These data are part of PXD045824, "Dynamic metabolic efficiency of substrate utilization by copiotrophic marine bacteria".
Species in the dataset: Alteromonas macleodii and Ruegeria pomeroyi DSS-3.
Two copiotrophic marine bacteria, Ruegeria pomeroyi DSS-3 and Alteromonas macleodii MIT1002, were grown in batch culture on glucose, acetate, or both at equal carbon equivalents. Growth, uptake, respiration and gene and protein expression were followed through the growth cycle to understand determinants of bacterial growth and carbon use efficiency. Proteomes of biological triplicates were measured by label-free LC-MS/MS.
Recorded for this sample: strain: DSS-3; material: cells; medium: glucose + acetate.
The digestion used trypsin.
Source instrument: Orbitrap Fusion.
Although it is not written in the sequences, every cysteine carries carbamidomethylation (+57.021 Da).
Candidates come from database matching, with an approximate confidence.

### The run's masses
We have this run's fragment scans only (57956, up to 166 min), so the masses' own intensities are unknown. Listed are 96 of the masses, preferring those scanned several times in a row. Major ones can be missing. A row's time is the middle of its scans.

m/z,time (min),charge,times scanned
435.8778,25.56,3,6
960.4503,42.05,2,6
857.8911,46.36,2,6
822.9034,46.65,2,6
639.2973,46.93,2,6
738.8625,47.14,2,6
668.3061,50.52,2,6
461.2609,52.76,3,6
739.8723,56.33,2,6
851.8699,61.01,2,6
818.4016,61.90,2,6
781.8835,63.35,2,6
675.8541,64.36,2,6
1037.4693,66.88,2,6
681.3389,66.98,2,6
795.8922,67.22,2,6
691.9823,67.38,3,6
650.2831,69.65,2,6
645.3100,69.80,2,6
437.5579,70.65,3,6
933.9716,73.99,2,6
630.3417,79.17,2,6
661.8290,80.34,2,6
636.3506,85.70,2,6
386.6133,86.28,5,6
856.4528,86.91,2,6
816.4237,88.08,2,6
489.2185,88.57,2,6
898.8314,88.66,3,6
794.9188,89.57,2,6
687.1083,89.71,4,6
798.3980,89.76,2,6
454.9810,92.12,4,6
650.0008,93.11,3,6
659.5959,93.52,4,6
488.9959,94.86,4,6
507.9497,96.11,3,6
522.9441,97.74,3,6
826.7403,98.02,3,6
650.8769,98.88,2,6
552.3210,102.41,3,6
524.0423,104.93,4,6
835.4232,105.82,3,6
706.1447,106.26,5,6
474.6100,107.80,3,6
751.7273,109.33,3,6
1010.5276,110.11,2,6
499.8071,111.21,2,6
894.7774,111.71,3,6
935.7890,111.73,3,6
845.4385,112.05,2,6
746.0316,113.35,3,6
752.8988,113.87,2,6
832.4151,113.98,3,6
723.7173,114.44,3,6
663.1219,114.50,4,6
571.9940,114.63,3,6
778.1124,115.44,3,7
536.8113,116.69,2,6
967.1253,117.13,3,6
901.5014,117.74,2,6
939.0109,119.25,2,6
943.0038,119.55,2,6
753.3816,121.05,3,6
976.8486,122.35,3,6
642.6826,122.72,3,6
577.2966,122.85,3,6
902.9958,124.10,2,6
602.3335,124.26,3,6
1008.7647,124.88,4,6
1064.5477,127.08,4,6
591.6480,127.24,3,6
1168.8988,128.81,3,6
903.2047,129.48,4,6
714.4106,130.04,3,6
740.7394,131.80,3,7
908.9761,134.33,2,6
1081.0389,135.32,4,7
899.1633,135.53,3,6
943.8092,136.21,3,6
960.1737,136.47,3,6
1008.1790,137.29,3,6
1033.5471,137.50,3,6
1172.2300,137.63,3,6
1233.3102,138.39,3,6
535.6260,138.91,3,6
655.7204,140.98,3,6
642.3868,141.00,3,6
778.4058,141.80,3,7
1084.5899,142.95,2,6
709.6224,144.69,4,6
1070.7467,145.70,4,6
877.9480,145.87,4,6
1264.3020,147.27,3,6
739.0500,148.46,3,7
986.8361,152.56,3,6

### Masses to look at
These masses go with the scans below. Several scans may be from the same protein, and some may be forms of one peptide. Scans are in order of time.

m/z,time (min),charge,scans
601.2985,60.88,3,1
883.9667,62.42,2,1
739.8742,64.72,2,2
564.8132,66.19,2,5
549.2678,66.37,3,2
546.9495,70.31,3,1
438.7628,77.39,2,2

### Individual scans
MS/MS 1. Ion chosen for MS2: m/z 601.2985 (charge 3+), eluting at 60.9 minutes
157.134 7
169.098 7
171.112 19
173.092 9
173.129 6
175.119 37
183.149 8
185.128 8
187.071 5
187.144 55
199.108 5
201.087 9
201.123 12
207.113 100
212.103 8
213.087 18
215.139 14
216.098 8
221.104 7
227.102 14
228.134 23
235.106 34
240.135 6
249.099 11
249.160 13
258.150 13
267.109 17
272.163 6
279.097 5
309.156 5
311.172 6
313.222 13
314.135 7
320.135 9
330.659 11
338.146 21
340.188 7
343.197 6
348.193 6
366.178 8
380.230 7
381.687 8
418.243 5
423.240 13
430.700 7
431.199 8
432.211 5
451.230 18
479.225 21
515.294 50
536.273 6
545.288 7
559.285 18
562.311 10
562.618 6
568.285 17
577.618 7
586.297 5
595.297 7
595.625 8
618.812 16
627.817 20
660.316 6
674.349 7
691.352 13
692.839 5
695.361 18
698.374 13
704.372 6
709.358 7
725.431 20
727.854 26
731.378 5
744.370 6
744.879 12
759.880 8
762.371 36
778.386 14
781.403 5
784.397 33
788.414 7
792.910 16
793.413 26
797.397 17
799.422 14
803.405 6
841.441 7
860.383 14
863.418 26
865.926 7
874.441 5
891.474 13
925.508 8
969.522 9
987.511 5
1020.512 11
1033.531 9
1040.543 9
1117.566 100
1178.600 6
Peak identities: 175.119 is y1 +R | 562.311 is y4 +MQK | 691.352 is y5 +E | 778.386 is y6 +S | 891.474 is y7 +L | 1020.512 is y8 +E | 1117.566 is y9 +P | 559.285 is y9(2+) | 627.817 is y10(2+) +H | 727.854 is y12(2+) +AE | 784.397 is y13(2+) +L | 865.926 is y14(2+) +Y | 577.618 is y14(3+) | 235.106 is b2 +AY | 348.193 is b3 +L | 545.288 is y4-NH3 | 874.441 is y7-NH3 | 618.812 is y10-H2O(2+) | 207.113 is a2 | 595.297 is precursor-H2O(3+) | 595.625 is precursor-NH3(3+) | 320.135 is int. AEH-H2O | 338.146 is int. AEH | 340.188 is int. PEL | 451.230 is int. LAEH
Suggested sequence: AYLAEHPELSEMQKR
Assignment confidence: 99%
From: Uncharacterized protein (SPO1034, Q5LUL9)

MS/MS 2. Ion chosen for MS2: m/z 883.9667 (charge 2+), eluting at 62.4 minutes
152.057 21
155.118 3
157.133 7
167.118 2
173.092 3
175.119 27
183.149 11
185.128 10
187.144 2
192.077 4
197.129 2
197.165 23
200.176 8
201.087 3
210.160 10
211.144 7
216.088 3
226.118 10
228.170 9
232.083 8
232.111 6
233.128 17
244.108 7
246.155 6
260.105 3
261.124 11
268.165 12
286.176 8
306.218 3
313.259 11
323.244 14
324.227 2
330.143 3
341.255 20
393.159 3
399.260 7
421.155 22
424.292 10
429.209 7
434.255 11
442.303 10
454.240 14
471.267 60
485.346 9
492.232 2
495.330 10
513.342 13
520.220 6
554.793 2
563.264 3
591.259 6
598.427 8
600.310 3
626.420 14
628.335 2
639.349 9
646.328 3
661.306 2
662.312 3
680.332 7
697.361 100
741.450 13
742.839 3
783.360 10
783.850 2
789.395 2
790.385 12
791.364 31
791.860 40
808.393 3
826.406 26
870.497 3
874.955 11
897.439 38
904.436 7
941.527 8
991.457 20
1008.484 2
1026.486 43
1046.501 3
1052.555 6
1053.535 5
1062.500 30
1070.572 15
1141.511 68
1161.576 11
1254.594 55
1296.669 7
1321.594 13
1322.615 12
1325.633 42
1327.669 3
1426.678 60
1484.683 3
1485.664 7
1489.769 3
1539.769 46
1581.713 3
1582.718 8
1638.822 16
Peak identities: 175.119 is y1 +R | 246.155 is y2 +A | 471.267 is y4 +PQ | 600.310 is y5 +E | 697.361 is y6 +P | 826.406 is y7 +E | 897.439 is y8 +A | 1026.486 is y9 +E | 1141.511 is y10 +D | 1254.594 is y11 +L | 1325.633 is y12 +A | 1426.678 is y13 +T | 1539.769 is y14 +L | 1638.822 is y15 +V | 228.170 is b2 +KV | 341.255 is b3 +L | 442.303 is b4 +T | 513.342 is b5 +A | 626.420 is b6 +L | 741.450 is b7 +D | 870.497 is b8 +E | 941.527 is b9 +A | 1070.572 is b10 +E | 1296.669 is b12 +PE | 454.240 is y4-NH3 | 680.332 is y6-NH3 | 808.393 is y7-H2O | 1008.484 is y9-H2O | 210.160 is b2-H2O | 211.144 is b2-NH3 | 323.244 is b3-H2O | 324.227 is b3-NH3 | 424.292 is b4-H2O | 495.330 is b5-H2O | 1052.555 is b10-H2O | 200.176 is a2 | 313.259 is a3 | 485.346 is a5 | 598.427 is a6 | 874.955 is precursor-H2O(2+) | 157.133 is int. AL-CO | 173.092 is int. TA | 185.128 is int. AL | 201.087 is int. EA | 226.118 is int. PQ | 268.165 is int. LTA-H2O | 286.176 is int. LTA | 399.260 is int. LTAL
Suggested sequence: KVLTALDEAEPEPQAR
Assignment confidence: 99%
From: Uncharacterized protein (SPO1034, Q5LUL9)

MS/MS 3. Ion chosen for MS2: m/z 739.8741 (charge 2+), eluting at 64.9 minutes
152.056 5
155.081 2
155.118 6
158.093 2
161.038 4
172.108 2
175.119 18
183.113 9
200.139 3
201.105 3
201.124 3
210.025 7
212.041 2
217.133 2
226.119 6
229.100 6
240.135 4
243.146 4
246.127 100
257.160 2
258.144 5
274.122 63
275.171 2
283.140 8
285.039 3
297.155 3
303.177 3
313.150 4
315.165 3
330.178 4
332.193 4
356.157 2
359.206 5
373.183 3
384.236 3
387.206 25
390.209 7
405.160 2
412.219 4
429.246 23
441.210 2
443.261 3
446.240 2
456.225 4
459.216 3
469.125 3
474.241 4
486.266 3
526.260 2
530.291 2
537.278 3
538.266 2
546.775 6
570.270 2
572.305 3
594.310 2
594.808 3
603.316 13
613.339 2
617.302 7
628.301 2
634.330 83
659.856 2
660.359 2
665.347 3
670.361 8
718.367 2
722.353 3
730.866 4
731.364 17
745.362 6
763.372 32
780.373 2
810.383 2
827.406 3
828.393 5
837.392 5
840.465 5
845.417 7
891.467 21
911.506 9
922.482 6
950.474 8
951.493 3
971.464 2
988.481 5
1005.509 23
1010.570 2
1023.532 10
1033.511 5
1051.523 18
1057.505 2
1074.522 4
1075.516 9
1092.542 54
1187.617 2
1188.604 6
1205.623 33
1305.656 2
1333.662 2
Peak identities: 175.119 is y1 +R | 303.177 is y2 +Q | 390.209 is y3 +S | 537.278 is y4 +F | 634.330 is y5 +P | 763.372 is y6 +E | 891.467 is y7 +K | 446.240 is y7(2+) | 1005.509 is y8 +N | 1092.542 is y9 +S | 546.775 is y9(2+) | 1205.623 is y10 +L | 603.316 is y10(2+) | 659.856 is y11(2+) +L | 274.122 is b2 +CL | 387.206 is b3 +L | 474.241 is b4 +S | 845.417 is b7 +NKE | 158.093 is y1-NH3 | 373.183 is y3-NH3 | 617.302 is y5-NH3 | 745.362 is y6-H2O | 988.481 is y8-NH3 | 1074.522 is y9-H2O | 1075.516 is y9-NH3 | 538.266 is y9-NH3(2+) | 1187.617 is y10-H2O | 1188.604 is y10-NH3 | 594.310 is y10-H2O(2+) | 594.808 is y10-NH3(2+) | 456.225 is b4-H2O | 570.270 is b5-H2O | 827.406 is b7-H2O | 828.393 is b7-NH3 | 246.127 is a2 | 730.866 is precursor-H2O(2+) | 731.364 is precursor-NH3(2+) | 183.113 is int. LS-H2O | 201.124 is int. LS | 240.135 is int. KE-H2O | 243.146 is int. NK | 258.144 is int. KE | 297.155 is int. LSN-H2O | 315.165 is int. LSN | 330.178 is int. SNK | 443.261 is int. LSNK | 459.216 is int. SNKE | 660.359 is y11(2+)+i
Suggested sequence: CLLSNKEPFSQR
Assignment confidence: 99%
From: Uncharacterized protein (SPO1034, Q5LUL9)
Further peaks fit a co-eluting peptide: RSIEYMGLTPGQK, charge 2, m/z 740.39; its peaks: 275.171 is y2 | 332.193 is y3 | 429.246 is y4 | 486.266 is b4 | 530.291 is y5 | 780.373 is b6 | 837.392 is b7 | 950.474 is b8 | 1051.523 is b9 | 1333.662 is b12

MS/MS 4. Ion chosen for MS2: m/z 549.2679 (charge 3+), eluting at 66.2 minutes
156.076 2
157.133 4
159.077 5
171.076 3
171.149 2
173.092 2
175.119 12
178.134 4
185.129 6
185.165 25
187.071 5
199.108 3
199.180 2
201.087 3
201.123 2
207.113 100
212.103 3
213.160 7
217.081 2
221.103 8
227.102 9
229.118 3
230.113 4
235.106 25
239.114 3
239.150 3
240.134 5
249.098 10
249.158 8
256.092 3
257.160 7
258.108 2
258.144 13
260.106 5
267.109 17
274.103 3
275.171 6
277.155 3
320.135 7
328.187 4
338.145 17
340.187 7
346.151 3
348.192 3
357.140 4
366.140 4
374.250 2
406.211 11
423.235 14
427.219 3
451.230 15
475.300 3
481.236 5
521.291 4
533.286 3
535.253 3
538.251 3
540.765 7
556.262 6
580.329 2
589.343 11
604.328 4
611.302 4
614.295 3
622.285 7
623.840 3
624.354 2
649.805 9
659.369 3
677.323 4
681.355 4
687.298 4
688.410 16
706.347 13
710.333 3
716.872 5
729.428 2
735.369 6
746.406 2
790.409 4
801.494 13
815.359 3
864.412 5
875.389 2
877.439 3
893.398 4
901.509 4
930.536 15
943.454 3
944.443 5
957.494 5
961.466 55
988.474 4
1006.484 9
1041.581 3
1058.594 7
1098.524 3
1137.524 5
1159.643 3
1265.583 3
Relative to scan 1, the neutral mass is about 156.09 Da lighter. Recurring here: scan 1's b2 and b3. Moved by the same mass: that scan's y4 to 406.211 (y3 here), y5 to 535.253 (y4 here), y6 to 622.285 (y5 here), y7 to 735.369 (y6 here), y8 to 864.412 (y7 here).
Peak identities: 275.171 is y2 +QK | 406.211 is y3 +M | 535.253 is y4 +E | 622.285 is y5 +S | 735.369 is y6 +L | 864.412 is y7 +E | 961.466 is y8 +P | 481.236 is y8(2+) | 1098.524 is y9 +H | 649.805 is y11(2+) +AE | 706.347 is y12(2+) +L | 235.106 is b2 +AY | 348.192 is b3 +L | 257.160 is y2-H2O | 258.144 is y2-NH3 | 943.454 is y8-H2O | 944.443 is y8-NH3 | 540.765 is y9-H2O(2+) | 207.113 is a2 | 157.133 is int. LA-CO | 173.092 is int. AE-CO | 185.129 is int. LA | 199.108 is int. PE-CO | 201.087 is int. AE | 201.123 is int. LS | 217.081 is int. SE | 227.102 is int. PE | 239.114 is int. EH-CO | 249.098 is int. EH-H2O | 249.158 is int. YL-CO | 260.106 is int. MQ | 267.109 is int. EH | 277.155 is int. YL | 320.135 is int. AEH-H2O | 338.145 is int. AEH | 340.187 is int. PEL | 427.219 is int. PELS | 451.230 is int. LAEH | 556.262 is int. PELSE | 687.298 is int. PELSEM
Suggested sequence: AYLAEHPELSEMQK
Assignment confidence: 99%
From: Uncharacterized protein (SPO1034, Q5LUL9)
Further peaks fit a co-eluting peptide: VLDASTQEIVNTAKR, charge 3, m/z 548.97; its peaks: 175.119 is y1 | 213.160 is b2 | 328.187 is b3 | 374.250 is y3 | 475.300 is y4 | 589.343 is y5 | 688.410 is y6 | 801.494 is y7 | 930.536 is y8 | 957.494 is b9 | 1058.594 is y9 | 1159.643 is y10

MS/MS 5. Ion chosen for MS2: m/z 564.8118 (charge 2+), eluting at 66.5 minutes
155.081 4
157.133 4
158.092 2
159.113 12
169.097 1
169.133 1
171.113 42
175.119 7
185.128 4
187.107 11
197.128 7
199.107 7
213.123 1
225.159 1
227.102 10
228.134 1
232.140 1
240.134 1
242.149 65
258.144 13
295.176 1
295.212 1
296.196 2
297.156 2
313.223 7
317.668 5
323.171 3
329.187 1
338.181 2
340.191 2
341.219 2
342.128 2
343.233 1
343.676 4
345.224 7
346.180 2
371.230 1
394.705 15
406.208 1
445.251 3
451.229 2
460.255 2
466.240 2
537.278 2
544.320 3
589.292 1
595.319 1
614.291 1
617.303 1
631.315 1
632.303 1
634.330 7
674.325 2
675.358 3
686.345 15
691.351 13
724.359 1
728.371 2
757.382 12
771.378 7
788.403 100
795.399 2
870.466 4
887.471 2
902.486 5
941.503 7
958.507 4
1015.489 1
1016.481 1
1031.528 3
Peak identities: 175.119 is y1 +R | 338.181 is y2 +Y | 466.240 is y3 +Q | 537.278 is y4 +A | 634.330 is y5 +P | 317.668 is y5(2+) | 691.351 is y6 +G | 346.180 is y6(2+) | 788.403 is y7 +P | 394.705 is y7(2+) | 887.471 is y8 +V | 958.507 is y9 +A | 171.113 is b2 +GI | 242.149 is b3 +A | 341.219 is b4 +V | 158.092 is y1-NH3 | 617.303 is y5-NH3 | 674.325 is y6-NH3 | 771.378 is y7-NH3 | 313.223 is a4 | 155.081 is int. PG | 157.133 is int. IA-CO | 169.097 is int. PA | 169.133 is int. VP-CO | 185.128 is int. IA | 197.128 is int. VP | 297.156 is int. PAQ | 323.171 is int. PGPA | 451.229 is int. PGPAQ | 614.291 is int. PGPAQY
Suggested sequence: GIAVPGPAQYR
Assignment confidence: 99%
From: Uncharacterized protein (SPO1034, Q5LUL9)

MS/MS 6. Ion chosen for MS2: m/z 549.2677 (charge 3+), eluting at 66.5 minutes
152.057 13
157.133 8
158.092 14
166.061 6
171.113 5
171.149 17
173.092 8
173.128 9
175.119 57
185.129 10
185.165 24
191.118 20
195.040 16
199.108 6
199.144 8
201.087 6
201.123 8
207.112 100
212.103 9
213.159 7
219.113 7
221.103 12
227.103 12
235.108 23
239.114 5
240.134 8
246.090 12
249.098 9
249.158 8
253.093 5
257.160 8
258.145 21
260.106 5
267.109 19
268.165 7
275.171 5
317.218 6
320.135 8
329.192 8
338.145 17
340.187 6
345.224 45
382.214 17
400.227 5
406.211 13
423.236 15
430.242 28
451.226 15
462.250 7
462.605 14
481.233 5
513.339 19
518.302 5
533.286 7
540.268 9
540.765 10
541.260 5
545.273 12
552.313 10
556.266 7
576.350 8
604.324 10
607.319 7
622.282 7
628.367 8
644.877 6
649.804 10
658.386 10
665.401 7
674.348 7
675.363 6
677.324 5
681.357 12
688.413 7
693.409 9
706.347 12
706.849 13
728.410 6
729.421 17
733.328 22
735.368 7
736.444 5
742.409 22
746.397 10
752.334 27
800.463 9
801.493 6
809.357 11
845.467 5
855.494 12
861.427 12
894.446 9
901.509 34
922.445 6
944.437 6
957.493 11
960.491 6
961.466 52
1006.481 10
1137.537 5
Same precursor as scan 4 and at about the same time. Shared peaks include scan 4's y2, y3, y5, y6, y8, y8(2+), y11(2+) and y12(2+).
Peak identities: 275.171 is y2 +QK | 406.211 is y3 +M | 622.282 is y5 +SE | 735.368 is y6 +L | 961.466 is y8 +PE | 481.233 is y8(2+) | 649.804 is y11(2+) +AEH | 706.347 is y12(2+) +L | 235.108 is b2 +AY | 556.266 is b10(2+) | 257.160 is y2-H2O | 258.145 is y2-NH3 | 944.437 is y8-NH3 | 540.765 is y9-H2O(2+) | 207.112 is a2 | 320.135 is int. AEH-H2O | 338.145 is int. AEH | 340.187 is int. PEL | 451.226 is int. LAEH | 706.849 is y12(2+)+i
Suggested sequence: AYLAEHPELSEMQK
Assignment confidence: 99%
From: Uncharacterized protein (SPO1034, Q5LUL9)
Further peaks fit a co-eluting peptide: AFDRFDGLR, charge 2, m/z 548.78; its peaks: 175.119 is y1 | 219.113 is b2 | 345.224 is y3 | 607.319 is y5 | 752.334 is b6 | 809.357 is b7 | 922.445 is b8

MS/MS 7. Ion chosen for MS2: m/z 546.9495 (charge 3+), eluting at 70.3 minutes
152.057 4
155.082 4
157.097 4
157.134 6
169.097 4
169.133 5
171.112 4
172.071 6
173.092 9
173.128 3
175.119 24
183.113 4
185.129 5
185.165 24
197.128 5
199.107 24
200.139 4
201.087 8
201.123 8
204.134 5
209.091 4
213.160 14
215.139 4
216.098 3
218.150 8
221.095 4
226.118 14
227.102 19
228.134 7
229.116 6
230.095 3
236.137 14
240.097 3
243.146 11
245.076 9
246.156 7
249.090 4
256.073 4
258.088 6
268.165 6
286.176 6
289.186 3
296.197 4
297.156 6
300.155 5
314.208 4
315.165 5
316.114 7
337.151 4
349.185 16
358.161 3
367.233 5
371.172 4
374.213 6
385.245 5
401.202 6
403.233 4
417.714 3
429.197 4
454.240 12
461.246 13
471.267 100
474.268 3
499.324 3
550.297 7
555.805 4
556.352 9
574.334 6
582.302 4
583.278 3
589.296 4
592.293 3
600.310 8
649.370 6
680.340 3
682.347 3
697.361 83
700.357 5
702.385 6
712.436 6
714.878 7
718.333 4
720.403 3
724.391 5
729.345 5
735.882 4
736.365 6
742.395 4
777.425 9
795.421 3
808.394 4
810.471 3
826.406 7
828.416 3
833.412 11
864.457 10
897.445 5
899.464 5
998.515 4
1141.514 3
Relative to scan 2, the neutral mass is about 128.09 Da lighter. Recurring here: that scan's y1, y2, y4, y5, y6, y7, y8 and y10. Moved by the same mass: that scan's b3 to 213.160 (b2 here), b4 to 314.208 (b3 here), b5 to 385.245 (b4 here), b8 to 742.395 (b7 here).
Peak identities: 175.119 is y1 +R | 246.156 is y2 +A | 374.213 is y3 +Q | 471.267 is y4 +P | 236.137 is y4(2+) | 600.310 is y5 +E | 697.361 is y6 +P | 349.185 is y6(2+) | 826.406 is y7 +E | 897.445 is y8 +A | 1141.514 is y10 +DE | 213.160 is b2 +VL | 314.208 is b3 +T | 385.245 is b4 +A | 742.395 is b7 +LDE | 454.240 is y4-NH3 | 582.302 is y5-H2O | 583.278 is y5-NH3 | 680.340 is y6-NH3 | 808.394 is y7-H2O | 296.197 is b3-H2O | 367.233 is b4-H2O | 724.391 is b7-H2O | 795.421 is b8-H2O | 185.165 is a2 | 155.082 is int. TA-H2O | 157.134 is int. AL-CO | 173.092 is int. TA | 185.129 is int. AL | 197.128 is int. LT-H2O | 199.107 is int. EP-CO | 201.087 is int. EA | 209.091 is int. EP-H2O | 215.139 is int. LT | 226.118 is int. PQ | 227.102 is int. EP | 245.076 is int. DE | 268.165 is int. LTA-H2O | 286.176 is int. LTA | 297.156 is int. PQA | 300.155 is int. ALD | 316.114 is int. DEA | 358.161 is int. LDE | 401.202 is int. TALD | 429.197 is int. ALDE
Suggested sequence: VLTALDEAEPEPQAR
Assignment confidence: 99%
From: Uncharacterized protein (SPO1034, Q5LUL9)
Further peaks fit a co-eluting peptide: GGLSGAVFNAAK, charge 2, m/z 546.30; its peaks: 218.150 is y2 | 228.134 is b3 | 289.186 is y3 | 315.165 is b4 | 403.233 is y4 | 550.297 is y5 | 649.370 is y6 | 720.403 is y7 | 777.425 is y8 | 864.457 is y9

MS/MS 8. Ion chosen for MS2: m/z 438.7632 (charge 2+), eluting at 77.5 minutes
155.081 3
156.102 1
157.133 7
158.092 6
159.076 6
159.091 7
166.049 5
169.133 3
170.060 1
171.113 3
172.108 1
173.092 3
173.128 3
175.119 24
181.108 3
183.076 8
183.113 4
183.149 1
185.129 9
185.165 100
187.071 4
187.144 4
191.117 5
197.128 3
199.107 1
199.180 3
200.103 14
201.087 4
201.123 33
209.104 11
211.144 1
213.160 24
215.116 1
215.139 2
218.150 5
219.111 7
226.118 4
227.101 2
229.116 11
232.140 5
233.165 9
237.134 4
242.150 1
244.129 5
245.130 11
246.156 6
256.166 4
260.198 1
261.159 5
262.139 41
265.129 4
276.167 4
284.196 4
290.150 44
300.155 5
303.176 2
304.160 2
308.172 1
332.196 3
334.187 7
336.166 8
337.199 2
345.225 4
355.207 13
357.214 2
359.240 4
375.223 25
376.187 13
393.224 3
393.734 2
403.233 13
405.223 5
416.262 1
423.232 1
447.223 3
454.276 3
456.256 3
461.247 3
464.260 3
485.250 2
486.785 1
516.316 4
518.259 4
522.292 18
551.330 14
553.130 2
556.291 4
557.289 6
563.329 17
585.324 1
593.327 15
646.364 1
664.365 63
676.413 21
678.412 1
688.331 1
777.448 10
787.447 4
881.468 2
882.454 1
Peak identities: 262.139 is y2 +DK | 375.223 is y3 +L | 522.292 is y4 +F | 593.327 is y5 +A | 664.365 is y6 +A | 777.448 is y7 +I | 213.160 is b2 +VI | 284.196 is b3 +A | 244.129 is y2-H2O | 357.214 is y3-H2O | 185.165 is a2 | 256.166 is int. IAA | 290.150 is int. AAF | 332.196 is int. AFL | 376.187 is int. FLD | 403.233 is int. IAAF | 447.223 is int. AFLD
Suggested sequence: VIAAFLDK
Assignment confidence: 99%
From: Uncharacterized protein (SPO1034, Q5LUL9)

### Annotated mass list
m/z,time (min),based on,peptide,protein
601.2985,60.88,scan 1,AYLAEHPELSEMQKR,Uncharacterized protein (Q5LUL9)
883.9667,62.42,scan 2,KVLTALDEAEPEPQAR,Uncharacterized protein (Q5LUL9)
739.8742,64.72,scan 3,CLLSNKEPFSQR,Uncharacterized protein (Q5LUL9)
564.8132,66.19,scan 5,GIAVPGPAQYR,Uncharacterized protein (Q5LUL9)
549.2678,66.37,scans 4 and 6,AYLAEHPELSEMQK,Uncharacterized protein (Q5LUL9)
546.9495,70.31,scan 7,VLTALDEAEPEPQAR,Uncharacterized protein (Q5LUL9)
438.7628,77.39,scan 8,VIAAFLDK,Uncharacterized protein (Q5LUL9)

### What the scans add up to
- Scans 1, 2, 3, 4, 5, 6, 7 and 8: 7 peptides of Uncharacterized protein (SPO1034, Q5LUL9). These scans cover residues 20-42, 47-62, 222-236 and 238-245 of its 291 residues.